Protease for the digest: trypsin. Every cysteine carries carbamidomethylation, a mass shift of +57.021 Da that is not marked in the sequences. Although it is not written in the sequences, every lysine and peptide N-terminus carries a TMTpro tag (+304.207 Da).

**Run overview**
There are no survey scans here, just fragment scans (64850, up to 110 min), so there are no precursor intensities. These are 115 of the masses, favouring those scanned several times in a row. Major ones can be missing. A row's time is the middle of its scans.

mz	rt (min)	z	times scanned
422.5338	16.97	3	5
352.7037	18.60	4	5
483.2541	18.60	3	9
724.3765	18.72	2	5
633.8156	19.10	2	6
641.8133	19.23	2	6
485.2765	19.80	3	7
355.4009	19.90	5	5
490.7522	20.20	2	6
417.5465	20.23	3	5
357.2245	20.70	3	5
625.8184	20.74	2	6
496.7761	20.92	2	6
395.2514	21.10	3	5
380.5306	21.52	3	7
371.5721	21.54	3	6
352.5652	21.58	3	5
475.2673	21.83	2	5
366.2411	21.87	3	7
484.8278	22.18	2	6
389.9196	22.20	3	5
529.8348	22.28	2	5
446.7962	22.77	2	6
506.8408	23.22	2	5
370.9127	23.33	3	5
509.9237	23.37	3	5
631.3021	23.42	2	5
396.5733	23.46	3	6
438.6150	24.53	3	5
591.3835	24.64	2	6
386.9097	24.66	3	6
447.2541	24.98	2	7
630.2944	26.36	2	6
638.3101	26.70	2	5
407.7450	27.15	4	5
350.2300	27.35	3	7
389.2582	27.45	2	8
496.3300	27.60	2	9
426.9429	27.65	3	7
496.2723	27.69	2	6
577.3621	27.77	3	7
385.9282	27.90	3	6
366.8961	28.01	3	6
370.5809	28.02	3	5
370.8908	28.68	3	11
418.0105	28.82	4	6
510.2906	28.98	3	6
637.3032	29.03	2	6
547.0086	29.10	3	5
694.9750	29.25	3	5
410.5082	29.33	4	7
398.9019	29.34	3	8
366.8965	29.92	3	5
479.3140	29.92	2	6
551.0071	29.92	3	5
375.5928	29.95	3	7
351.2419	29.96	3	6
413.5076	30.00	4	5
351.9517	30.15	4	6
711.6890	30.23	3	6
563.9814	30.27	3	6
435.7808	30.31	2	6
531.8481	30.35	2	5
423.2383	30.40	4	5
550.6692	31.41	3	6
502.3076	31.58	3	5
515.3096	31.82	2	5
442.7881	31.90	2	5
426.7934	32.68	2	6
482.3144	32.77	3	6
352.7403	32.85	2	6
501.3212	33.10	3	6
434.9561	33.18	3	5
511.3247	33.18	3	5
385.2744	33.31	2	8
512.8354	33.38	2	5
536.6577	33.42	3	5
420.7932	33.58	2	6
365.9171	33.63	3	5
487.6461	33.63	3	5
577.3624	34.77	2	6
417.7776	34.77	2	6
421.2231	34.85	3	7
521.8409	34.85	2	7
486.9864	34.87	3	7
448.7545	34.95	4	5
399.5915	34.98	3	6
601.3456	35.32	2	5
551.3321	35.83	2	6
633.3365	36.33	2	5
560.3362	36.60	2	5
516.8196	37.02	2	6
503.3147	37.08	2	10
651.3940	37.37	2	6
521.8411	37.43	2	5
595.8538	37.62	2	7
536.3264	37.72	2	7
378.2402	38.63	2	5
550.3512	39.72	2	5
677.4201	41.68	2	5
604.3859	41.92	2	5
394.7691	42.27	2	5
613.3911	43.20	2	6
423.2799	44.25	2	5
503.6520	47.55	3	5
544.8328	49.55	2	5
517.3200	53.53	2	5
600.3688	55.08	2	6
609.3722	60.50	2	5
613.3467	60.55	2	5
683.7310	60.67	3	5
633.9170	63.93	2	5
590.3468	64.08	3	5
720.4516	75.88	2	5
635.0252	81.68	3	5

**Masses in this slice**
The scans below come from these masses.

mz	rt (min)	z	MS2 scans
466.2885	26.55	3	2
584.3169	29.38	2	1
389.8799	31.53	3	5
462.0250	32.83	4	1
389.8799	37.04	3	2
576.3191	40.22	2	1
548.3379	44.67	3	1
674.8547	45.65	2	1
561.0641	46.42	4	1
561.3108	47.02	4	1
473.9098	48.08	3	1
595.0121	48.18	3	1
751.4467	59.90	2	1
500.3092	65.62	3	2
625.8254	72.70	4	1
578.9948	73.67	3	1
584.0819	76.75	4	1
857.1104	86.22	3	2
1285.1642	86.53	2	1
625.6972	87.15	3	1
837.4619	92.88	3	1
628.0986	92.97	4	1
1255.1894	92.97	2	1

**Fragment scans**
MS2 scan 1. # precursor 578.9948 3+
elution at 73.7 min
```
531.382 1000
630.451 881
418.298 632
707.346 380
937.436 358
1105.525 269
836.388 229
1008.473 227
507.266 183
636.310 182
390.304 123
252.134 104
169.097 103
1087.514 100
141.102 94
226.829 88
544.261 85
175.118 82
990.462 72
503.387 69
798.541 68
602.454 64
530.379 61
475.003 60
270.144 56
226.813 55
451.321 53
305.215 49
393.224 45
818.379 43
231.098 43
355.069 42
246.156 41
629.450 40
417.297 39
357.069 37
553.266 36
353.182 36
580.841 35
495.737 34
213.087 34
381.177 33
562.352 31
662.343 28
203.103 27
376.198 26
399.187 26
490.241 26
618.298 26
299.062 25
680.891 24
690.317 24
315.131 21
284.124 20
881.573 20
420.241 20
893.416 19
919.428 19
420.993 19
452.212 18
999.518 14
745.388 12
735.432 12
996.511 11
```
Candidate: IIVPATEAENFAR (very strong, 99%)
Peaks accounted for:
```
531.382 1000 <b2>
630.451 881 <b3>
418.298 632 <b1>
707.346 380 <y6>
937.436 358 <y8>
1105.525 269 <y10>
836.388 229 <y7>
1008.473 227 <y9>
507.266 183 <y4>
636.310 182 <y5>
390.304 123 <a1>
252.134 104 <PAT-H2O internal>
169.097 103 <PA internal>
1087.514 100 <y10-H2O>
141.102 94 <PA-CO internal>
226.829 88 <none>
544.261 85 <y10-H2O 2+>
175.118 82 <y1>
990.462 72 <y9-H2O>
503.387 69 <a2>
798.541 68 <b5>
602.454 64 <a3>
530.379 61 <none>
475.003 60 <none>
270.144 56 <PAT internal>
226.813 55 <none>
451.321 53 <none>
305.215 49 <whole tag>
393.224 45 <y3>
818.379 43 <y7-H2O>
231.098 43 <TE internal>
355.069 42 <none>
246.156 41 <y2>
629.450 40 <none>
417.297 39 <none>
357.069 37 <none>
553.266 36 <y10 2+>
353.182 36 <none>
580.841 35 <none>
495.737 34 <y9-H2O 2+>
213.087 34 <TE-H2O internal>
381.177 33 <none>
562.352 31 <none>
662.343 28 <none>
203.103 27 <TE-CO internal>
376.198 26 <y3-NH3>
399.187 26 <PATE internal>
490.241 26 <y4-NH3>
618.298 26 <y5-H2O>
299.062 25 <none>
680.891 24 <none>
690.317 24 <y6-NH3>
315.131 21 <AEN internal>
284.124 20 <none>
881.573 20 <b6-H2O>
420.241 20 <none>
893.416 19 <none>
919.428 19 <y8-H2O>
420.993 19 <none>
452.212 18 <none>
999.518 14 <none>
745.388 12 <none>
735.432 12 <none>
996.511 11 <none>
```

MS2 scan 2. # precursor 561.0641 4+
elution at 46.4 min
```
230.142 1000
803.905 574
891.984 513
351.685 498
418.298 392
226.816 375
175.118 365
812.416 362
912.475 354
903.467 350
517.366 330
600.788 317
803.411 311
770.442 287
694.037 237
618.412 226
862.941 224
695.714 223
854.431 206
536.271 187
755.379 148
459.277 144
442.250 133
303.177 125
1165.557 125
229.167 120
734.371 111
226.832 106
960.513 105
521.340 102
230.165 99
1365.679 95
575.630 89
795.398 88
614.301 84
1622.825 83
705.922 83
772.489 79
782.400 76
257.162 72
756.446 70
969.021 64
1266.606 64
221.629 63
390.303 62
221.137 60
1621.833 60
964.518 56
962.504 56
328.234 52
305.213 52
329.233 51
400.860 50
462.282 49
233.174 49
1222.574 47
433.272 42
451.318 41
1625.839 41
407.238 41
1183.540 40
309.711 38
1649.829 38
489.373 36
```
Candidate: LVTPGIRPQGSEAGDQRR (very strong, 99%)
Peaks accounted for:
```
230.142 1000 <y3 2+>
803.905 574 <y15-NH3 2+>
891.984 513 <b15 2+>
351.685 498 <y6 2+>
418.298 392 <b1>
226.816 375 <none>
175.118 365 <y1>
812.416 362 <y15 2+>
912.475 354 <y17 2+>
903.467 350 <y17-H2O 2+>
517.366 330 <b2>
600.788 317 <y11 2+>
803.411 311 <y15-H2O 2+>
770.442 287 <b12 2+>
694.037 237 <none>
618.412 226 <b3>
862.941 224 <y16 2+>
695.714 223 <none>
854.431 206 <y16-NH3 2+>
536.271 187 <none>
755.379 148 <y14-NH3 2+>
459.277 144 <y3>
442.250 133 <y3-NH3>
303.177 125 <none>
1165.557 125 <none>
229.167 120 <none>
734.371 111 <none>
226.832 106 <none>
960.513 105 <none>
521.340 102 <b7 2+>
230.165 99 <none>
1365.679 95 <none>
575.630 89 <y16 3+>
795.398 88 <none>
614.301 84 <y5-NH3>
1622.825 83 <none>
705.922 83 <b11 2+>
772.489 79 <b5>
782.400 76 <none>
257.162 72 <none>
756.446 70 <none>
969.021 64 <none>
1266.606 64 <none>
221.629 63 <y3-NH3 2+>
390.303 62 <a1>
221.137 60 <none>
1621.833 60 <none>
964.518 56 <none>
962.504 56 <none>
328.234 52 <none>
305.213 52 <whole tag>
329.233 51 <none>
400.860 50 <y11 3+>
462.282 49 <none>
233.174 49 <none>
1222.574 47 <none>
433.272 42 <none>
451.318 41 <none>
1625.839 41 <none>
407.238 41 <none>
1183.540 40 <y11-NH3>
309.711 38 <none>
1649.829 38 <none>
489.373 36 <a2>
```

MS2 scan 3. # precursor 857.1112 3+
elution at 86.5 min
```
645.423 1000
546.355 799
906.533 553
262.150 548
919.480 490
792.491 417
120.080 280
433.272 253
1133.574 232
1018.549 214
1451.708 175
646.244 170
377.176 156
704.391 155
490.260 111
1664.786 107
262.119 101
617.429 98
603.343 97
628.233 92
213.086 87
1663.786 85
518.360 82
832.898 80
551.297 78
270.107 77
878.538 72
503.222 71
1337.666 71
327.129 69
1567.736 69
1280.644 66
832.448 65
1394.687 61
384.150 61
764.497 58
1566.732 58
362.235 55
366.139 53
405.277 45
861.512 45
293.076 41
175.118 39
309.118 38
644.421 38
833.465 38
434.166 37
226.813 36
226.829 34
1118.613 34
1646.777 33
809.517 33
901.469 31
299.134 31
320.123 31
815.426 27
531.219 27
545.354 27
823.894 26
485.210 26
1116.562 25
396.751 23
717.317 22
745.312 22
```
Candidate: GALVFNPDGGGFDVSQTLLDSR (very strong, 99%)
Peaks accounted for:
```
645.423 1000 <b4>
546.355 799 <b3>
906.533 553 <b6>
262.150 548 <y2>
919.480 490 <y8>
792.491 417 <b5>
120.080 280 <immonium F>
433.272 253 <b2>
1133.574 232 <y10>
1018.549 214 <y9>
1451.708 175 <y14>
646.244 170 <none>
377.176 156 <y3>
704.391 155 <y6>
490.260 111 <y4>
1664.786 107 <y16 13C>
262.119 101 <FN internal>
617.429 98 <a4>
603.343 97 <y5>
628.233 92 <none>
213.086 87 <PD internal>
1663.786 85 <y16>
518.360 82 <a3>
832.898 80 <none>
551.297 78 <none>
270.107 77 <PDG internal>
878.538 72 <a6>
503.222 71 <none>
1337.666 71 <y12>
327.129 69 <NPD internal>
1567.736 69 <y15 13C>
1280.644 66 <y11>
832.448 65 <y7>
1394.687 61 <y13>
384.150 61 <NPDG internal>
764.497 58 <a5>
1566.732 58 <y15>
362.235 55 <b1>
366.139 53 <none>
405.277 45 <a2>
861.512 45 <none>
293.076 41 <none>
175.118 39 <y1>
309.118 38 <none>
644.421 38 <none>
833.465 38 <none>
434.166 37 <none>
226.813 36 <none>
226.829 34 <none>
1118.613 34 <b8>
1646.777 33 <none>
809.517 33 <none>
901.469 31 <y8-H2O>
299.134 31 <none>
320.123 31 <GFD internal>
815.426 27 <y7-NH3>
531.219 27 <PDGGGF internal>
545.354 27 <none>
823.894 26 <none>
485.210 26 <none>
1116.562 25 <none>
396.751 23 <none>
717.317 22 <none>
745.312 22 <none>
```

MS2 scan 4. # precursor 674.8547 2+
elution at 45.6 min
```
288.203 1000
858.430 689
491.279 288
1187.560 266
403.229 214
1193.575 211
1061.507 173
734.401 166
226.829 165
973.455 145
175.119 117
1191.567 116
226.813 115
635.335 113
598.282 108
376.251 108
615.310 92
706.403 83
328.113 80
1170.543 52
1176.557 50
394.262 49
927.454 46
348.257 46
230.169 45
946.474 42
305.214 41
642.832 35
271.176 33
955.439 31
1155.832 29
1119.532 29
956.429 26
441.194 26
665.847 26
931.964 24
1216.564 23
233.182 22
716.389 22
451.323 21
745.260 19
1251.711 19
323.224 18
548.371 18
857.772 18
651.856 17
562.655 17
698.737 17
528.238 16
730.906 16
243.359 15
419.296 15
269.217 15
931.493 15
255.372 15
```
Candidate: AN(deam)GSVPDDLR (very strong, 99%)
Peaks accounted for:
```
288.203 1000 <y2>
858.430 689 <y8>
491.279 288 <b2>
1187.560 266 <none>
403.229 214 <y3>
1193.575 211 <none>
1061.507 173 <b8>
734.401 166 <b5>
226.829 165 <none>
973.455 145 <y9>
175.119 117 <y1>
1191.567 116 <none>
226.813 115 <none>
635.335 113 <b4>
598.282 108 <y5-NH3>
376.251 108 <b1>
615.310 92 <y5>
706.403 83 <a5>
328.113 80 <PDD internal>
1170.543 52 <none>
1176.557 50 <none>
394.262 49 <none>
927.454 46 <none>
348.257 46 <a1>
230.169 45 <none>
946.474 42 <b7>
305.214 41 <whole tag>
642.832 35 <none>
271.176 33 <y2-NH3>
955.439 31 <y9-H2O>
1155.832 29 <none>
1119.532 29 <none>
956.429 26 <y9-NH3>
441.194 26 <PDDL internal>
665.847 26 <precursor-H2O 2+>
931.964 24 <none>
1216.564 23 <none>
233.182 22 <none>
716.389 22 <b5-H2O>
451.323 21 <none>
745.260 19 <none>
1251.711 19 <none>
323.224 18 <none>
548.371 18 <none>
857.772 18 <none>
651.856 17 <none>
562.655 17 <none>
698.737 17 <none>
528.238 16 <none>
730.906 16 <none>
243.359 15 <none>
419.296 15 <none>
269.217 15 <none>
931.493 15 <none>
255.372 15 <none>
```

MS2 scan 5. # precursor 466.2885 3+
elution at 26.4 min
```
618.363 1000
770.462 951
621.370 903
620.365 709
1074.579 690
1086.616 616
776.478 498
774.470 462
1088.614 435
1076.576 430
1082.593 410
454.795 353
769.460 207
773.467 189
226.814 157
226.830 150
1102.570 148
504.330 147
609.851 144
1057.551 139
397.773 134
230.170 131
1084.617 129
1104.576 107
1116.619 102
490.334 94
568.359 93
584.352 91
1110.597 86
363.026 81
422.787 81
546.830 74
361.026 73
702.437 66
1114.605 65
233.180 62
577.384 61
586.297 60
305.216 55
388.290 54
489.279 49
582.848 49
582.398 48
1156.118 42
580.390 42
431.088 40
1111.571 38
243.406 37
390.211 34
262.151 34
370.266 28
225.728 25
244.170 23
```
Candidate: GKNVQSR (strong, 90%)
Peaks accounted for:
```
618.363 1000 <none>
770.462 951 <none>
621.370 903 <none>
620.365 709 <none>
1074.579 690 <none>
1086.616 616 <none>
776.478 498 <none>
774.470 462 <none>
1088.614 435 <none>
1076.576 430 <none>
1082.593 410 <none>
454.795 353 <b3 2+>
769.460 207 <none>
773.467 189 <none>
226.814 157 <none>
226.830 150 <none>
1102.570 148 <none>
504.330 147 <b4 2+>
609.851 144 <none>
1057.551 139 <none>
397.773 134 <b2 2+>
230.170 131 <none>
1084.617 129 <none>
1104.576 107 <none>
1116.619 102 <none>
490.334 94 <none>
568.359 93 <b5 2+>
584.352 91 <none>
1110.597 86 <none>
363.026 81 <none>
422.787 81 <none>
546.830 74 <none>
361.026 73 <none>
702.437 66 <none>
1114.605 65 <none>
233.180 62 <none>
577.384 61 <none>
586.297 60 <y5-NH3>
305.216 55 <whole tag>
388.290 54 <none>
489.279 49 <y4>
582.848 49 <none>
582.398 48 <none>
1156.118 42 <none>
580.390 42 <none>
431.088 40 <none>
1111.571 38 <none>
243.406 37 <none>
390.211 34 <y3>
262.151 34 <y2>
370.266 28 <none>
225.728 25 <none>
244.170 23 <none>
```

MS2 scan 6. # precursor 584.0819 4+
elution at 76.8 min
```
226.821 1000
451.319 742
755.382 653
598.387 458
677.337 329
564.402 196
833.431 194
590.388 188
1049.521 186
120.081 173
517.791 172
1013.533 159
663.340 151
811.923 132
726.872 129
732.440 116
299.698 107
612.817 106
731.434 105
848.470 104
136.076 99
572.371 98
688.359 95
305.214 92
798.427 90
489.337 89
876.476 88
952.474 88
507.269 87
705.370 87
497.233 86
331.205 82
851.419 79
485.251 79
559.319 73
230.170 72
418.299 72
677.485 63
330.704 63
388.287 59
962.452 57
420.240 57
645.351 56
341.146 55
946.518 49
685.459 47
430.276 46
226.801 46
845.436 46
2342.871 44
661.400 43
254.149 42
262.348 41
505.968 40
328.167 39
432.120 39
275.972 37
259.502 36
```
Candidate: DQGTGIHPNEVGLLFK (very strong, 99%)
Peaks accounted for:
```
226.821 1000 <none>
451.319 742 <y1>
755.382 653 <b12 2+>
598.387 458 <y2>
677.337 329 <b10 2+>
564.402 196 <none>
833.431 194 <none>
590.388 188 <none>
1049.521 186 <none>
120.081 173 <immonium F>
517.791 172 <none>
1013.533 159 <b7>
663.340 151 <none>
811.923 132 <b13 2+>
726.872 129 <b11 2+>
732.440 116 <none>
299.698 107 <y2 2+>
612.817 106 <b9 2+>
731.434 105 <none>
848.470 104 <none>
136.076 99 <none>
572.371 98 <none>
688.359 95 <b4-H2O>
305.214 92 <whole tag>
798.427 90 <none>
489.337 89 <none>
876.476 88 <b6>
952.474 88 <none>
507.269 87 <b7 2+>
705.370 87 <none>
497.233 86 <PNEVG internal>
331.205 82 <none>
851.419 79 <none>
485.251 79 <none>
559.319 73 <none>
230.170 72 <none>
418.299 72 <none>
677.485 63 <none>
330.704 63 <none>
388.287 59 <none>
962.452 57 <none>
420.240 57 <b1>
645.351 56 <none>
341.146 55 <PNE internal>
946.518 49 <none>
685.459 47 <none>
430.276 46 <none>
226.801 46 <none>
845.436 46 <none>
2342.871 44 <none>
661.400 43 <none>
254.149 42 <none>
262.348 41 <none>
505.968 40 <none>
328.167 39 <none>
432.120 39 <none>
275.972 37 <none>
259.502 36 <none>
```
Looks chimeric with: LATLPTYEEAIAR [z=3] - y4 430.276, b2 489.337, y5 559.319, y7 851.419, y8 952.474, y9 1049.521

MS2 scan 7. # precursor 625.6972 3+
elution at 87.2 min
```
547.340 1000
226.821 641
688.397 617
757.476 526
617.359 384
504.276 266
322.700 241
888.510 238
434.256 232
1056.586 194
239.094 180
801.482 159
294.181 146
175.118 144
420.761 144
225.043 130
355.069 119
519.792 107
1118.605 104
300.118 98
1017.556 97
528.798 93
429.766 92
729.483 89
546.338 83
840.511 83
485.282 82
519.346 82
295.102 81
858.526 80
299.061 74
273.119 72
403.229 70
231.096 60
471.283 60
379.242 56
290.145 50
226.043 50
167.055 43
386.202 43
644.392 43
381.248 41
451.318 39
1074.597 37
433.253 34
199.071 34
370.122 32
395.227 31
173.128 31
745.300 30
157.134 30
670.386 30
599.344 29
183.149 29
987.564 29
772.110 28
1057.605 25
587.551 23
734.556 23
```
Candidate: ELPLTESLALTIDR (very strong, 99%)
Peaks accounted for:
```
547.340 1000 <b2>
226.821 641 <none>
688.397 617 <y6>
757.476 526 <b4>
617.359 384 <y5>
504.276 266 <y4>
322.700 241 <none>
888.510 238 <y8>
434.256 232 <b1>
1056.586 194 <b7-H2O>
239.094 180 <none>
801.482 159 <y7>
294.181 146 <none>
175.118 144 <y1>
420.761 144 <none>
225.043 130 <none>
355.069 119 <none>
519.792 107 <none>
1118.605 104 <y10>
300.118 98 <none>
1017.556 97 <y9>
528.798 93 <none>
429.766 92 <none>
729.483 89 <a4>
546.338 83 <none>
840.511 83 <b5-H2O>
485.282 82 <none>
519.346 82 <a2>
295.102 81 <none>
858.526 80 <b5>
299.061 74 <none>
273.119 72 <y2-NH3>
403.229 70 <y3>
231.096 60 <TE internal>
471.283 60 <none>
379.242 56 <none>
290.145 50 <y2>
226.043 50 <none>
167.055 43 <none>
386.202 43 <y3-NH3>
644.392 43 <b3>
381.248 41 <none>
451.318 39 <none>
1074.597 37 <b7>
433.253 34 <none>
199.071 34 <none>
370.122 32 <none>
395.227 31 <none>
173.128 31 <none>
745.300 30 <none>
157.134 30 <none>
670.386 30 <y6-H2O>
599.344 29 <y5-H2O>
183.149 29 <none>
987.564 29 <b6>
772.110 28 <none>
1057.605 25 <none>
587.551 23 <none>
734.556 23 <none>
```

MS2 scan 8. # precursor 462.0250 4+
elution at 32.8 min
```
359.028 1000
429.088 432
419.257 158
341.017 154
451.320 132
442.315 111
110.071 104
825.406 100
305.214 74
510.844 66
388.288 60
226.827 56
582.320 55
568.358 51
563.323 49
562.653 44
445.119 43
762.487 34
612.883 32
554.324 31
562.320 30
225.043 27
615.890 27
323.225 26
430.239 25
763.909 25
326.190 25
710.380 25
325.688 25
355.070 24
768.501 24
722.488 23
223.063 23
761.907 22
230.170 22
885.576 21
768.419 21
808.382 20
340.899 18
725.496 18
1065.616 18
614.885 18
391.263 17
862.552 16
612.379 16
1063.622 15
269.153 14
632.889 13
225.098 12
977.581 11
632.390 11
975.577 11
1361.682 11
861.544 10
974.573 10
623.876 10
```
Candidate: NYQDHKK (very strong, 99%)
Peaks accounted for:
```
359.028 1000 <none>
429.088 432 <none>
419.257 158 <b1>
341.017 154 <none>
451.320 132 <y1>
442.315 111 <y2 2+>
110.071 104 <immonium H>
825.406 100 <b4>
305.214 74 <whole tag>
510.844 66 <y3 2+>
388.288 60 <none>
226.827 56 <none>
582.320 55 <b2>
568.358 51 <y4 2+>
563.323 49 <none>
562.653 44 <none>
445.119 43 <none>
762.487 34 <none>
612.883 32 <none>
554.324 31 <a2>
562.320 30 <none>
225.043 27 <none>
615.890 27 <none>
323.225 26 <none>
430.239 25 <none>
763.909 25 <none>
326.190 25 <none>
710.380 25 <b3>
325.688 25 <none>
355.070 24 <none>
768.501 24 <none>
722.488 23 <none>
223.063 23 <none>
761.907 22 <none>
230.170 22 <none>
885.576 21 <none>
768.419 21 <none>
808.382 20 <b4-NH3>
340.899 18 <y3 3+>
725.496 18 <none>
1065.616 18 <none>
614.885 18 <none>
391.263 17 <a1>
862.552 16 <none>
612.379 16 <none>
1063.622 15 <none>
269.153 14 <none>
632.889 13 <y5 2+ 13C>
225.098 12 <none>
977.581 11 <none>
632.390 11 <y5 2+>
975.577 11 <none>
1361.682 11 <none>
861.544 10 <none>
974.573 10 <none>
623.876 10 <y5-NH3 2+>
```

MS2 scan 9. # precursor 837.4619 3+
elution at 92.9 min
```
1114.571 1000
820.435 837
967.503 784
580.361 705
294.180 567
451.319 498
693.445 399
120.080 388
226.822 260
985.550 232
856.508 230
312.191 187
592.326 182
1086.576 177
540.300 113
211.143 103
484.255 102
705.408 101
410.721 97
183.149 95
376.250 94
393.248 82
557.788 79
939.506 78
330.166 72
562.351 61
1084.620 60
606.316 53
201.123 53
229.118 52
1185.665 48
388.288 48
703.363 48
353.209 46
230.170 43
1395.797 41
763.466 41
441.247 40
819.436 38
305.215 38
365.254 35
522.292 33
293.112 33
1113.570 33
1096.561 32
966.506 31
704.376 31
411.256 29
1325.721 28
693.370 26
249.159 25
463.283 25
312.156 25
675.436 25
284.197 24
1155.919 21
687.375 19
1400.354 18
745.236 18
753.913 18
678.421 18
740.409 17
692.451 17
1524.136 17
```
Candidate: ASELDFFPLTVEYIEK selected as M+1 (very strong, 99%)
Peaks accounted for:
```
1114.571 1000 <b7>
820.435 837 <b5>
967.503 784 <b6>
580.361 705 <y2>
294.180 567 <PLT-H2O internal>
451.319 498 <y1>
693.445 399 <y3>
120.080 388 <immonium F>
226.822 260 <none>
985.550 232 <y5>
856.508 230 <y4>
312.191 187 <PLT internal>
592.326 182 <b3>
1086.576 177 <a7>
540.300 113 <PLTVE internal>
211.143 103 <PL internal>
484.255 102 <none>
705.408 101 <b4>
410.721 97 <none>
183.149 95 <PL-CO internal>
376.250 94 <b1>
393.248 82 <none>
557.788 79 <none>
939.506 78 <a6>
330.166 72 <SEL internal>
562.351 61 <y2-H2O>
1084.620 60 <y6>
606.316 53 <none>
201.123 53 <TV internal>
229.118 52 <LD internal>
1185.665 48 <y7>
388.288 48 <none>
703.363 48 <PLTVEY internal>
353.209 46 <none>
230.170 43 <none>
1395.797 41 <y9>
763.466 41 <none>
441.247 40 <none>
819.436 38 <none>
305.215 38 <whole tag>
365.254 35 <none>
522.292 33 <none>
293.112 33 <EY internal>
1113.570 33 <none>
1096.561 32 <b7-H2O>
966.506 31 <none>
704.376 31 <none>
411.256 29 <PLTV internal>
1325.721 28 <none>
693.370 26 <none>
249.159 25 <none>
463.283 25 <b2>
312.156 25 <SEL-H2O internal>
675.436 25 <y3-H2O>
284.197 24 <none>
1155.919 21 <none>
687.375 19 <none>
1400.354 18 <none>
745.236 18 <none>
753.913 18 <none>
678.421 18 <none>
740.409 17 <none>
692.451 17 <none>
1524.136 17 <none>
```

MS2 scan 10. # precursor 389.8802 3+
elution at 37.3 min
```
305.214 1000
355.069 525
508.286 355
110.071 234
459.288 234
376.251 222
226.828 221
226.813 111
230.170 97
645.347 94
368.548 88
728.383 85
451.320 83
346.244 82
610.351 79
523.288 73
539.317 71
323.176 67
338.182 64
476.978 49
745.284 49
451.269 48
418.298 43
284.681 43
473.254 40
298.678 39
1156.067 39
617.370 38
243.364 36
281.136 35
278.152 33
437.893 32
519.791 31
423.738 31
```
Candidate: AM(ox)HGLYR (very strong, 99%)
Peaks accounted for:
```
305.214 1000 <whole tag>
355.069 525 <none>
508.286 355 <y4>
110.071 234 <immonium H>
459.288 234 <b2-CH4SO>
376.251 222 <b1>
226.828 221 <none>
226.813 111 <none>
230.170 97 <none>
645.347 94 <y5>
368.548 88 <precursor-CH4SO 3+>
728.383 85 <y6-CH4SO>
451.320 83 <none>
346.244 82 <none>
610.351 79 <none>
523.288 73 <b2>
539.317 71 <none>
323.176 67 <y5 2+>
338.182 64 <y2>
476.978 49 <none>
745.284 49 <none>
451.269 48 <y3>
418.298 43 <none>
284.681 43 <none>
473.254 40 <none>
298.678 39 <none>
1156.067 39 <none>
617.370 38 <none>
243.364 36 <none>
281.136 35 <none>
278.152 33 <none>
437.893 32 <none>
519.791 31 <none>
423.738 31 <none>
```

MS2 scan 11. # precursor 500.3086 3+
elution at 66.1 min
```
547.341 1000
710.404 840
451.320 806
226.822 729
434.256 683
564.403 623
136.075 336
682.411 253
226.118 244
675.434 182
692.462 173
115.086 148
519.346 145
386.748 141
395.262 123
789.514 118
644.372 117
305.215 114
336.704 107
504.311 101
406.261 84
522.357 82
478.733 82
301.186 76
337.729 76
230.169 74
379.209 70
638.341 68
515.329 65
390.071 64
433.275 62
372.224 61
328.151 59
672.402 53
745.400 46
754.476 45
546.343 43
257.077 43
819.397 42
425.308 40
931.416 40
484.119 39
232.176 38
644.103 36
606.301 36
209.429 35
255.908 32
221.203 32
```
Candidate: ELYPQLK (very strong, 99%)
Peaks accounted for:
```
547.341 1000 <b2>
710.404 840 <b3>
451.320 806 <y1>
226.822 729 <none>
434.256 683 <b1>
564.403 623 <y2>
136.075 336 <immonium Y>
682.411 253 <a3>
226.118 244 <PQ internal>
675.434 182 <y3-NH3>
692.462 173 <y3>
115.086 148 <none>
519.346 145 <a2>
386.748 141 <y4-NH3 2+>
395.262 123 <y4 2+>
789.514 118 <y4>
644.372 117 <none>
305.215 114 <whole tag>
336.704 107 <none>
504.311 101 <none>
406.261 84 <a1>
522.357 82 <none>
478.733 82 <none>
301.186 76 <none>
337.729 76 <none>
230.169 74 <none>
379.209 70 <none>
638.341 68 <none>
515.329 65 <none>
390.071 64 <none>
433.275 62 <none>
372.224 61 <none>
328.151 59 <none>
672.402 53 <none>
745.400 46 <none>
754.476 45 <none>
546.343 43 <none>
257.077 43 <none>
819.397 42 <none>
425.308 40 <none>
931.416 40 <none>
484.119 39 <none>
232.176 38 <none>
644.103 36 <none>
606.301 36 <none>
209.429 35 <none>
255.908 32 <none>
221.203 32 <none>
```

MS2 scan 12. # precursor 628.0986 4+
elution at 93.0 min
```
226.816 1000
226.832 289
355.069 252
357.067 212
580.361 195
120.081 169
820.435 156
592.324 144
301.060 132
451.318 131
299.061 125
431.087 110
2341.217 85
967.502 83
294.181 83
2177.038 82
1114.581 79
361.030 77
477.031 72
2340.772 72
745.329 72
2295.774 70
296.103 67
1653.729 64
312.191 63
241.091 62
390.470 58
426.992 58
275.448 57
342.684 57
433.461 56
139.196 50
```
Candidate: ASELDFFPLTVEYIEK (strong, 90%)
Peaks accounted for:
```
226.816 1000 <none>
226.832 289 <none>
355.069 252 <none>
357.067 212 <none>
580.361 195 <y2>
120.081 169 <immonium F>
820.435 156 <b5>
592.324 144 <b3>
301.060 132 <none>
451.318 131 <y1>
299.061 125 <none>
431.087 110 <none>
2341.217 85 <none>
967.502 83 <b6>
294.181 83 <PLT-H2O internal>
2177.038 82 <none>
1114.581 79 <b7>
361.030 77 <none>
477.031 72 <none>
2340.772 72 <none>
745.329 72 <none>
2295.774 70 <none>
296.103 67 <none>
1653.729 64 <none>
312.191 63 <PLT internal>
241.091 62 <none>
390.470 58 <none>
426.992 58 <none>
275.448 57 <none>
342.684 57 <none>
433.461 56 <none>
139.196 50 <none>
```

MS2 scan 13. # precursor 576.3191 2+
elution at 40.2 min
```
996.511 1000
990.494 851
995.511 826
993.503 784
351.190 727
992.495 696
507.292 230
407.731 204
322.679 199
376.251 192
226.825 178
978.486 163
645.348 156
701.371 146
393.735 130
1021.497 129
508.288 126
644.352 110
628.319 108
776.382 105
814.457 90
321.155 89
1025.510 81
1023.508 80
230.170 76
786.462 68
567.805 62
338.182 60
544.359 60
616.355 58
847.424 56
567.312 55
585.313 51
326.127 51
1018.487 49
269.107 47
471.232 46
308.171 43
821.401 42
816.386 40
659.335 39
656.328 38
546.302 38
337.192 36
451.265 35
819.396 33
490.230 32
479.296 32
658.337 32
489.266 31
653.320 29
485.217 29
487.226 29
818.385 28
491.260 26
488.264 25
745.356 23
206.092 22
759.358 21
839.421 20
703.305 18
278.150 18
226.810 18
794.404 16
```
Against scan 10, this peptide measures about 16.00 Da lighter. The peaks in common include scan 10's b1, y2, y3, y4 and y5. Moved by the same mass: that scan's b2 to 507.292.
Candidate: AMHGLYR (very strong, 99%)
Peaks accounted for:
```
996.511 1000 <none>
990.494 851 <none>
995.511 826 <none>
993.503 784 <none>
351.190 727 <b4 2+>
992.495 696 <none>
507.292 230 <b2>
407.731 204 <b5 2+>
322.679 199 <none>
376.251 192 <b1>
226.825 178 <none>
978.486 163 <none>
645.348 156 <y5>
701.371 146 <b4>
393.735 130 <none>
1021.497 129 <none>
508.288 126 <y4>
644.352 110 <b3>
628.319 108 <y5-NH3>
776.382 105 <y6>
814.457 90 <b5>
321.155 89 <y2-NH3>
1025.510 81 <none>
1023.508 80 <none>
230.170 76 <none>
786.462 68 <a5>
567.805 62 <precursor-NH3 2+>
338.182 60 <y2>
544.359 60 <none>
616.355 58 <a3>
847.424 56 <none>
567.312 55 <precursor-H2O 2+>
585.313 51 <none>
326.127 51 <MHG internal>
1018.487 49 <none>
269.107 47 <none>
471.232 46 <HGLY internal>
308.171 43 <HGL internal>
821.401 42 <none>
816.386 40 <none>
659.335 39 <none>
656.328 38 <none>
546.302 38 <none>
337.192 36 <none>
451.265 35 <y3>
819.396 33 <none>
490.230 32 <none>
479.296 32 <a2>
658.337 32 <none>
489.266 31 <b6 2+>
653.320 29 <none>
485.217 29 <none>
487.226 29 <none>
818.385 28 <none>
491.260 26 <y4-NH3>
488.264 25 <none>
745.356 23 <none>
206.092 22 <none>
759.358 21 <y6-NH3>
839.421 20 <none>
703.305 18 <none>
278.150 18 <none>
226.810 18 <none>
794.404 16 <none>
```

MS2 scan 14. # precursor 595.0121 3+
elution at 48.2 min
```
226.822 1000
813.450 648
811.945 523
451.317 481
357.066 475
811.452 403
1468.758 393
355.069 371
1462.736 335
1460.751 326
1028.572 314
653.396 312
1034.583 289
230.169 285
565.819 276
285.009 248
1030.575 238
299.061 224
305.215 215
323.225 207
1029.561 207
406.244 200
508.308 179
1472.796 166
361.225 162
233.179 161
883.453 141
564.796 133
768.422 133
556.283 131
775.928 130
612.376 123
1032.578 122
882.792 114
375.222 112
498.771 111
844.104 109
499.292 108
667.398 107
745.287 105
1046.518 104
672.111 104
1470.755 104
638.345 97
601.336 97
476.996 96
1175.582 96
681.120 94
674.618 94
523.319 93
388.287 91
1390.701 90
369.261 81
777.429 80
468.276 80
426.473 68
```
Candidate: KYDDAMK (very strong, 99%)
Peaks accounted for:
```
226.822 1000 <none>
813.450 648 <none>
811.945 523 <none>
451.317 481 <y1>
357.066 475 <none>
811.452 403 <none>
1468.758 393 <none>
355.069 371 <none>
1462.736 335 <none>
1460.751 326 <none>
1028.572 314 <none>
653.396 312 <y3>
1034.583 289 <none>
230.169 285 <none>
565.819 276 <b4 2+>
285.009 248 <none>
1030.575 238 <none>
299.061 224 <none>
305.215 215 <whole tag>
323.225 207 <none>
1029.561 207 <none>
406.244 200 <none>
508.308 179 <b3 2+>
1472.796 166 <none>
361.225 162 <none>
233.179 161 <none>
883.453 141 <y5>
564.796 133 <none>
768.422 133 <y4>
556.283 131 <none>
775.928 130 <none>
612.376 123 <none>
1032.578 122 <none>
882.792 114 <none>
375.222 112 <none>
498.771 111 <none>
844.104 109 <none>
499.292 108 <none>
667.398 107 <none>
745.287 105 <none>
1046.518 104 <y6>
672.111 104 <none>
1470.755 104 <none>
638.345 97 <none>
601.336 97 <b5 2+>
476.996 96 <none>
1175.582 96 <none>
681.120 94 <none>
674.618 94 <none>
523.319 93 <none>
388.287 91 <none>
1390.701 90 <none>
369.261 81 <b1 2+>
777.429 80 <none>
468.276 80 <none>
426.473 68 <none>
```

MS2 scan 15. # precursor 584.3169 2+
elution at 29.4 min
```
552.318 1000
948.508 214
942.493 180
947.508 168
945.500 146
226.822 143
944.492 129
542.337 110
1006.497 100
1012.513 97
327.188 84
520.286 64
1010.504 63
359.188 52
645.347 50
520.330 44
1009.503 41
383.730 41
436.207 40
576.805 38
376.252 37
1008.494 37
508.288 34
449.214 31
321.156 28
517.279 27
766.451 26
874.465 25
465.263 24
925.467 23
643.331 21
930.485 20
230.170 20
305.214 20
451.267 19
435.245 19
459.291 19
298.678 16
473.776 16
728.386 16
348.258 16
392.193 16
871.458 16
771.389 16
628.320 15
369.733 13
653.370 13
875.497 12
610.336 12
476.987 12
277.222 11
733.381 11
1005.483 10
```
The same neutral mass as scan 10, at another charge, but 8 min earlier. Recurring here: that scan's b1, y3, y4 and y5.
Candidate: AM(ox)HGLYR (strong, 90%)
Peaks accounted for:
```
552.318 1000 <precursor-CH4SO 2+>
948.508 214 <none>
942.493 180 <none>
947.508 168 <none>
945.500 146 <none>
226.822 143 <none>
944.492 129 <none>
542.337 110 <none>
1006.497 100 <none>
1012.513 97 <none>
327.188 84 <none>
520.286 64 <none>
1010.504 63 <none>
359.188 52 <b4 2+>
645.347 50 <y5>
520.330 44 <none>
1009.503 41 <none>
383.730 41 <none>
436.207 40 <none>
576.805 38 <none>
376.252 37 <b1>
1008.494 37 <none>
508.288 34 <y4>
449.214 31 <none>
321.156 28 <y2-NH3>
517.279 27 <none>
766.451 26 <b5-CH4SO>
874.465 25 <none>
465.263 24 <none>
925.467 23 <none>
643.331 21 <none>
930.485 20 <none>
230.170 20 <none>
305.214 20 <whole tag>
451.267 19 <y3>
435.245 19 <none>
459.291 19 <b2-CH4SO>
298.678 16 <none>
473.776 16 <none>
728.386 16 <y6-CH4SO>
348.258 16 <a1>
392.193 16 <none>
871.458 16 <none>
771.389 16 <none>
628.320 15 <y5-NH3>
369.733 13 <none>
653.370 13 <b4-CH4SO>
875.497 12 <none>
610.336 12 <none>
476.987 12 <none>
277.222 11 <none>
733.381 11 <none>
1005.483 10 <none>
```

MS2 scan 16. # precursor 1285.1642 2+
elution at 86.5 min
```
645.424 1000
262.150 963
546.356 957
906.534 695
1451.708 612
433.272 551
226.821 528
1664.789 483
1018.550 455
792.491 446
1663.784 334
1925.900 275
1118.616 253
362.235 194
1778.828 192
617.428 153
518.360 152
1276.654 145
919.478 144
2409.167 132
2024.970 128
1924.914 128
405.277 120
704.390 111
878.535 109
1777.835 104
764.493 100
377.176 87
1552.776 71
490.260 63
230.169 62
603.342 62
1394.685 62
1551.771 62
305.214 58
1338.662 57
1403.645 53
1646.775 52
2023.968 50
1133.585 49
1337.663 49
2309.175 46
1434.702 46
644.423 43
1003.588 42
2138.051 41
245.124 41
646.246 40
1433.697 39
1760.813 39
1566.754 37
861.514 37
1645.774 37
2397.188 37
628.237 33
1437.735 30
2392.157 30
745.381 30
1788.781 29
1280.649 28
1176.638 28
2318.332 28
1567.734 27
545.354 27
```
The same neutral mass as scan 3, at another charge and at about the same time. The peaks in common include that scan's y8, y9, y10, y11, y12, y13, y14 and y16.
Candidate: GALVFNPDGGGFDVSQTLLDSR (very strong, 99%)
Peaks accounted for:
```
645.424 1000 <b4>
262.150 963 <y2>
546.356 957 <b3>
906.534 695 <b6>
1451.708 612 <y14>
433.272 551 <b2>
226.821 528 <none>
1664.789 483 <y16 13C>
1018.550 455 <y9>
792.491 446 <b5>
1663.784 334 <y16>
1925.900 275 <none>
1118.616 253 <b8>
362.235 194 <b1>
1778.828 192 <y17 13C>
617.428 153 <a4>
518.360 152 <a3>
1276.654 145 <precursor-NH3 2+>
919.478 144 <y8>
2409.167 132 <none>
2024.970 128 <none>
1924.914 128 <y18>
405.277 120 <a2>
704.390 111 <y6>
878.535 109 <a6>
1777.835 104 <y17>
764.493 100 <a5>
377.176 87 <y3>
1552.776 71 <b13 13C>
490.260 63 <y4>
230.169 62 <none>
603.342 62 <y5>
1394.685 62 <y13>
1551.771 62 <b13>
305.214 58 <whole tag>
1338.662 57 <y12 13C>
1403.645 53 <none>
1646.775 52 <y16-NH3>
2023.968 50 <y19>
1133.585 49 <y10>
1337.663 49 <y12>
2309.175 46 <none>
1434.702 46 <y14-H2O 13C>
644.423 43 <none>
1003.588 42 <b7>
2138.051 41 <none>
245.124 41 <y2-NH3>
646.246 40 <none>
1433.697 39 <y14-H2O>
1760.813 39 <y17-NH3>
1566.754 37 <none>
861.514 37 <none>
1645.774 37 <y16-H2O>
2397.188 37 <none>
628.237 33 <none>
1437.735 30 <none>
2392.157 30 <none>
745.381 30 <none>
1788.781 29 <none>
1280.649 28 <y11>
1176.638 28 <none>
2318.332 28 <none>
1567.734 27 <none>
545.354 27 <none>
```

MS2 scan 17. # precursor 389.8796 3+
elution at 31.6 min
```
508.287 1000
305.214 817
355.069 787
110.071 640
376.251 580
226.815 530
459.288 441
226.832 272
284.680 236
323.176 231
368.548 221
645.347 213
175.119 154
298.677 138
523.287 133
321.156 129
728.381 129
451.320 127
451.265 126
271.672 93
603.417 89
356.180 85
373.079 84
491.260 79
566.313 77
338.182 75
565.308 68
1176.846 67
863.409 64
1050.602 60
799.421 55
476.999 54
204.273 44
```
The same precursor as scan 10, but 6 min earlier. The peaks in common include scan 10's b1, b2, y2, y3, y4, y5 and y5 2+.
Candidate: AM(ox)HGLYR (very strong, 99%)
Peaks accounted for:
```
508.287 1000 <y4>
305.214 817 <whole tag>
355.069 787 <none>
110.071 640 <immonium H>
376.251 580 <b1>
226.815 530 <none>
459.288 441 <b2-CH4SO>
226.832 272 <none>
284.680 236 <none>
323.176 231 <y5 2+>
368.548 221 <precursor-CH4SO 3+>
645.347 213 <y5>
175.119 154 <y1>
298.677 138 <none>
523.287 133 <b2>
321.156 129 <y2-NH3>
728.381 129 <y6-CH4SO>
451.320 127 <none>
451.265 126 <y3>
271.672 93 <none>
603.417 89 <none>
356.180 85 <none>
373.079 84 <none>
491.260 79 <y4-NH3>
566.313 77 <none>
338.182 75 <y2>
565.308 68 <none>
1176.846 67 <none>
863.409 64 <none>
1050.602 60 <none>
799.421 55 <none>
476.999 54 <none>
204.273 44 <none>
```

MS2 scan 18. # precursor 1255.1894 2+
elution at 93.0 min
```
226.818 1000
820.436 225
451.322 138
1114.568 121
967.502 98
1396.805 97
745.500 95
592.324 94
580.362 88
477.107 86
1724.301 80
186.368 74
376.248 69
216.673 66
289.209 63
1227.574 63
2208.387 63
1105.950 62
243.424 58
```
Same neutral mass as scan 12, in a different charge state and at about the same time. The peaks in common include scan 12's b3, b5, b6, b7, y1 and y2.
Candidate: ASELDFFPLTVEYIEK (strong, 90%)
Peaks accounted for:
```
226.818 1000 <none>
820.436 225 <b5>
451.322 138 <y1>
1114.568 121 <b7>
967.502 98 <b6>
1396.805 97 <none>
745.500 95 <none>
592.324 94 <b3>
580.362 88 <y2>
477.107 86 <none>
1724.301 80 <none>
186.368 74 <none>
376.248 69 <b1>
216.673 66 <none>
289.209 63 <none>
1227.574 63 <none>
2208.387 63 <none>
1105.950 62 <none>
243.424 58 <none>
```

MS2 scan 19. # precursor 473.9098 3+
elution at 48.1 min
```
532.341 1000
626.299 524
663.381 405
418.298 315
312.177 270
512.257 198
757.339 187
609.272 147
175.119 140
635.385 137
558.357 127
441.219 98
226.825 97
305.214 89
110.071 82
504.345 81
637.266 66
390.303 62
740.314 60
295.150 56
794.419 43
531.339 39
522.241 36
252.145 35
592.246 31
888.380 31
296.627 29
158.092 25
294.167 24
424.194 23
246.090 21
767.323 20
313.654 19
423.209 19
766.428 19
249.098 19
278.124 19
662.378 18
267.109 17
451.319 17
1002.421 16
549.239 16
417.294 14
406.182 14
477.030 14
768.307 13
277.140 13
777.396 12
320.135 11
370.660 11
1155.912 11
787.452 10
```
Candidate: LNMMNAEHR (very strong, 99%)
Peaks accounted for:
```
532.341 1000 <b2>
626.299 524 <y5>
663.381 405 <b3>
418.298 315 <b1>
312.177 270 <y2>
512.257 198 <y4>
757.339 187 <y6>
609.272 147 <y5-NH3>
175.119 140 <y1>
635.385 137 <a3>
558.357 127 <none>
441.219 98 <y3>
226.825 97 <none>
305.214 89 <whole tag>
110.071 82 <immonium H>
504.345 81 <a2>
637.266 66 <none>
390.303 62 <a1>
740.314 60 <y6-NH3>
295.150 56 <y2-NH3>
794.419 43 <b4>
531.339 39 <none>
522.241 36 <none>
252.145 35 <none>
592.246 31 <none>
888.380 31 <y7>
296.627 29 <none>
158.092 25 <y1-NH3>
294.167 24 <y2-H2O>
424.194 23 <y3-NH3>
246.090 21 <NM internal>
767.323 20 <none>
313.654 19 <y5 2+>
423.209 19 <y3-H2O>
766.428 19 <a4>
249.098 19 <EH-H2O internal>
278.124 19 <none>
662.378 18 <none>
267.109 17 <EH internal>
451.319 17 <none>
1002.421 16 <y8>
549.239 16 <none>
417.294 14 <none>
406.182 14 <none>
477.030 14 <none>
768.307 13 <none>
277.140 13 <none>
777.396 12 <b4-NH3>
320.135 11 <none>
370.660 11 <y6-NH3 2+>
1155.912 11 <none>
787.452 10 <none>
```

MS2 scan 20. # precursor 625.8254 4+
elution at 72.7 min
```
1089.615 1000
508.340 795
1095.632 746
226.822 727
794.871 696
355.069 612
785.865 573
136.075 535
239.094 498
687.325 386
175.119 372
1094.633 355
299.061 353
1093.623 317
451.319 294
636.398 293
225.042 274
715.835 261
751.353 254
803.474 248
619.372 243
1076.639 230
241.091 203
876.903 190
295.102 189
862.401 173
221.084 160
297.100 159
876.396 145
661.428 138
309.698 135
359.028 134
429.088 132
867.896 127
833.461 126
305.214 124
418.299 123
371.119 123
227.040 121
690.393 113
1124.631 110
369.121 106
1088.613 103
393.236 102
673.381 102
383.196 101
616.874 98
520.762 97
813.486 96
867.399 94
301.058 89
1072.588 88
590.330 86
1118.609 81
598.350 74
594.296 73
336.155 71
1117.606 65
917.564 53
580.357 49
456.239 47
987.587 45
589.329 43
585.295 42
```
Candidate: FMGRDEFADGASYLQGK (very strong, 99%)
Peaks accounted for:
```
1089.615 1000 <none>
508.340 795 <y2>
1095.632 746 <none>
226.822 727 <none>
794.871 696 <b12 2+>
355.069 612 <none>
785.865 573 <b12-H2O 2+>
136.075 535 <immonium Y>
239.094 498 <none>
687.325 386 <b9 2+>
175.119 372 <none>
1094.633 355 <none>
299.061 353 <none>
1093.623 317 <none>
451.319 294 <y1>
636.398 293 <y3>
225.042 274 <none>
715.835 261 <b10 2+>
751.353 254 <b11 2+>
803.474 248 <none>
619.372 243 <y3-NH3>
1076.639 230 <none>
241.091 203 <none>
876.903 190 <b13 2+ 13C>
295.102 189 <none>
862.401 173 <none>
221.084 160 <none>
297.100 159 <none>
876.396 145 <b13 2+>
661.428 138 <none>
309.698 135 <none>
359.028 134 <none>
429.088 132 <none>
867.896 127 <b13-NH3 2+>
833.461 126 <none>
305.214 124 <whole tag>
418.299 123 <none>
371.119 123 <none>
227.040 121 <none>
690.393 113 <none>
1124.631 110 <none>
369.121 106 <none>
1088.613 103 <none>
393.236 102 <none>
673.381 102 <none>
383.196 101 <none>
616.874 98 <none>
520.762 97 <b6 2+>
813.486 96 <none>
867.399 94 <b13-H2O 2+>
301.058 89 <none>
1072.588 88 <none>
590.330 86 <none>
1118.609 81 <none>
598.350 74 <none>
594.296 73 <b7 2+>
336.155 71 <none>
1117.606 65 <none>
917.564 53 <none>
580.357 49 <none>
456.239 47 <b5 2+>
987.587 45 <none>
589.329 43 <none>
585.295 42 <none>
```

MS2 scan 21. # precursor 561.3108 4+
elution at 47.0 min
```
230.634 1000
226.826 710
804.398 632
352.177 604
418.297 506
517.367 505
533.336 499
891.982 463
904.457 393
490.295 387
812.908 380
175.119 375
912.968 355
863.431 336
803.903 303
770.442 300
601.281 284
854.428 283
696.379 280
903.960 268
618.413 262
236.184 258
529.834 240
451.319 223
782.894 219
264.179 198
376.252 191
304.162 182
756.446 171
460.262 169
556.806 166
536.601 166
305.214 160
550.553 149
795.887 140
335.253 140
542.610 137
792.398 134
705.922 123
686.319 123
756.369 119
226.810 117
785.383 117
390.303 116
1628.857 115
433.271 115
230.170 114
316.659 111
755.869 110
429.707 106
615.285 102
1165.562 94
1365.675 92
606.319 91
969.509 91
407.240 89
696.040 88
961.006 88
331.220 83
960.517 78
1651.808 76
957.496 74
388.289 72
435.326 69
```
Against scan 2, this peptide measures about 0.99 Da heavier. Recurring here: scan 2's b1, b2, b3, b11 2+, b12 2+, b15 2+ and y1. Shifted by that mass, divided by the ion's charge: scan 2's y3 to 460.262, y3 2+ to 230.634, y6 2+ to 352.177, y11 2+ to 601.281, y15 2+ to 812.908.
Candidate: LVTPGIRPQGSEAGDQ(deam)RR (very strong, 99%)
Peaks accounted for:
```
230.634 1000 <y3 2+>
226.826 710 <none>
804.398 632 <y15-NH3 2+>
352.177 604 <y6 2+>
418.297 506 <b1>
517.367 505 <b2>
533.336 499 <none>
891.982 463 <b15 2+>
904.457 393 <y17-NH3 2+>
490.295 387 <none>
812.908 380 <y15 2+>
175.119 375 <y1>
912.968 355 <y17 2+>
863.431 336 <y16 2+>
803.903 303 <y15-H2O 2+>
770.442 300 <b12 2+>
601.281 284 <y11 2+>
854.428 283 <y16-H2O 2+>
696.379 280 <none>
903.960 268 <y17-H2O 2+>
618.413 262 <b3>
236.184 258 <none>
529.834 240 <none>
451.319 223 <none>
782.894 219 <none>
264.179 198 <none>
376.252 191 <none>
304.162 182 <none>
756.446 171 <none>
460.262 169 <y3>
556.806 166 <precursor-H2O 4+>
536.601 166 <none>
305.214 160 <whole tag>
550.553 149 <none>
795.887 140 <none>
335.253 140 <none>
542.610 137 <none>
792.398 134 <none>
705.922 123 <b11 2+>
686.319 123 <y6-NH3>
756.369 119 <y14-NH3 2+ 13C>
226.810 117 <none>
785.383 117 <none>
390.303 116 <a1>
1628.857 115 <none>
433.271 115 <none>
230.170 114 <none>
316.659 111 <y5 2+>
755.869 110 <y14-NH3 2+>
429.707 106 <none>
615.285 102 <y5-NH3>
1165.562 94 <none>
1365.675 92 <none>
606.319 91 <none>
969.509 91 <none>
407.240 89 <none>
696.040 88 <none>
961.006 88 <none>
331.220 83 <y2>
960.517 78 <none>
1651.808 76 <none>
957.496 74 <none>
388.289 72 <none>
435.326 69 <none>
```

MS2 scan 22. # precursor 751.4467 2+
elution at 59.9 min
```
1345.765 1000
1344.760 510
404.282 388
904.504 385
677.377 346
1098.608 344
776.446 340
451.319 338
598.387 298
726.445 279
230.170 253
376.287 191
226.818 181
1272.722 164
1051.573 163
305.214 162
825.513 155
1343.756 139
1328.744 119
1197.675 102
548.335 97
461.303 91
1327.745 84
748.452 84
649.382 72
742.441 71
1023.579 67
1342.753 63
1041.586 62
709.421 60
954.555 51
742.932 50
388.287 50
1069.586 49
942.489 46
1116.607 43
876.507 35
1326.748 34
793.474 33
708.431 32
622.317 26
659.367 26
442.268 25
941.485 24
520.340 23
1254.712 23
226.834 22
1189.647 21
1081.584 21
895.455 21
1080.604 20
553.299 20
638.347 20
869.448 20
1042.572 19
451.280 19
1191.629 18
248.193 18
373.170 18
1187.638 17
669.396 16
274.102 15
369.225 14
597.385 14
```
Candidate: VGSEVQFK (very strong, 99%)
Peaks accounted for:
```
1345.765 1000 <none>
1344.760 510 <none>
404.282 388 <b1>
904.504 385 <b6>
677.377 346 <b4>
1098.608 344 <y7>
776.446 340 <b5>
451.319 338 <y1>
598.387 298 <y2>
726.445 279 <y3>
230.170 253 <none>
376.287 191 <a1>
226.818 181 <none>
1272.722 164 <none>
1051.573 163 <b7>
305.214 162 <whole tag>
825.513 155 <y4>
1343.756 139 <none>
1328.744 119 <none>
1197.675 102 <none>
548.335 97 <b3>
461.303 91 <b2>
1327.745 84 <none>
748.452 84 <a5>
649.382 72 <a4>
742.441 71 <precursor-H2O 2+>
1023.579 67 <y6-H2O>
1342.753 63 <none>
1041.586 62 <y6>
709.421 60 <y3-NH3>
954.555 51 <y5>
742.932 50 <precursor-NH3 2+>
388.287 50 <none>
1069.586 49 <none>
942.489 46 <none>
1116.607 43 <none>
876.507 35 <a6>
1326.748 34 <none>
793.474 33 <none>
708.431 32 <y3-H2O>
622.317 26 <none>
659.367 26 <b4-H2O>
442.268 25 <none>
941.485 24 <none>
520.340 23 <a3>
1254.712 23 <none>
226.834 22 <none>
1189.647 21 <none>
1081.584 21 <y7-NH3>
895.455 21 <none>
1080.604 20 <y7-H2O>
553.299 20 <none>
638.347 20 <none>
869.448 20 <none>
1042.572 19 <none>
451.280 19 <none>
1191.629 18 <none>
248.193 18 <none>
373.170 18 <GSEV internal>
1187.638 17 <none>
669.396 16 <none>
274.102 15 <GSE internal>
369.225 14 <none>
597.385 14 <none>
```

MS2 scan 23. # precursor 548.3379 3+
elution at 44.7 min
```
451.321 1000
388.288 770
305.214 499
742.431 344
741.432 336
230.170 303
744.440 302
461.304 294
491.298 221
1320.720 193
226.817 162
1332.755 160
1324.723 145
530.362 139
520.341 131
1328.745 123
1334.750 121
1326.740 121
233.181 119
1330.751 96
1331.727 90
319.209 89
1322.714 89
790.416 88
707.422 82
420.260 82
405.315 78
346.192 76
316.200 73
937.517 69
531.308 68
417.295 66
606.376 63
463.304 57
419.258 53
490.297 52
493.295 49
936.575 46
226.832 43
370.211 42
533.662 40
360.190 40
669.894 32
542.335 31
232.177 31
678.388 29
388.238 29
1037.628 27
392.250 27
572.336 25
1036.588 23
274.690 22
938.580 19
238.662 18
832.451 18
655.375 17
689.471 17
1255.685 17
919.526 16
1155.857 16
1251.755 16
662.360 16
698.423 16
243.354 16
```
Candidate: STLTTEVKR (strong, 90%)
Peaks accounted for:
```
451.321 1000 <none>
388.288 770 <none>
305.214 499 <whole tag>
742.431 344 <none>
741.432 336 <none>
230.170 303 <none>
744.440 302 <none>
461.304 294 <none>
491.298 221 <none>
1320.720 193 <none>
226.817 162 <none>
1332.755 160 <none>
1324.723 145 <none>
530.362 139 <none>
520.341 131 <none>
1328.745 123 <none>
1334.750 121 <none>
1326.740 121 <none>
233.181 119 <none>
1330.751 96 <none>
1331.727 90 <none>
319.209 89 <none>
1322.714 89 <none>
790.416 88 <none>
707.422 82 <b4>
420.260 82 <none>
405.315 78 <none>
346.192 76 <none>
316.200 73 <none>
937.517 69 <b6>
531.308 68 <none>
417.295 66 <none>
606.376 63 <b3>
463.304 57 <none>
419.258 53 <none>
490.297 52 <none>
493.295 49 <b2>
936.575 46 <y5>
226.832 43 <none>
370.211 42 <none>
533.662 40 <none>
360.190 40 <none>
669.894 32 <none>
542.335 31 <precursor-H2O 3+>
232.177 31 <none>
678.388 29 <none>
388.238 29 <none>
1037.628 27 <y6>
392.250 27 <b1>
572.336 25 <none>
1036.588 23 <b7>
274.690 22 <none>
938.580 19 <none>
238.662 18 <none>
832.451 18 <none>
655.375 17 <none>
689.471 17 <y3-NH3>
1255.685 17 <none>
919.526 16 <none>
1155.857 16 <none>
1251.755 16 <y8>
662.360 16 <none>
698.423 16 <none>
243.354 16 <none>
```

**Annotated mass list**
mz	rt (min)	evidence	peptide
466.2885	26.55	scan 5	GKNVQSR
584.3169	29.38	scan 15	AM(ox)HGLYR
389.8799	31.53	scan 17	AM(ox)HGLYR
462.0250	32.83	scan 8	NYQDHKK
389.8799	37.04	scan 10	AM(ox)HGLYR
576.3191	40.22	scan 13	AMHGLYR
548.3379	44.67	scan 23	STLTTEVKR
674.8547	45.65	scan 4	AN(deam)GSVPDDLR
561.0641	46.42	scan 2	LVTPGIRPQGSEAGDQRR
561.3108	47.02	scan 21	LVTPGIRPQGSEAGDQ(deam)RR
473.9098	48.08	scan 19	LNMMNAEHR
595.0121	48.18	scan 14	KYDDAMK
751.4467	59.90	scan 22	VGSEVQFK
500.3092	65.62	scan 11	ELYPQLK
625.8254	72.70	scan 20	FMGRDEFADGASYLQGK
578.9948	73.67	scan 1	IIVPATEAENFAR
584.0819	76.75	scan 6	DQGTGIHPNEVGLLFK
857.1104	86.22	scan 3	GALVFNPDGGGFDVSQTLLDSR
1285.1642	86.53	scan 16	GALVFNPDGGGFDVSQTLLDSR
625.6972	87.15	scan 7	ELPLTESLALTIDR
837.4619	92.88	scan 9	ASELDFFPLTVEYIEK selected as M+1
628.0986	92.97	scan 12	ASELDFFPLTVEYIEK
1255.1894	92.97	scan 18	ASELDFFPLTVEYIEK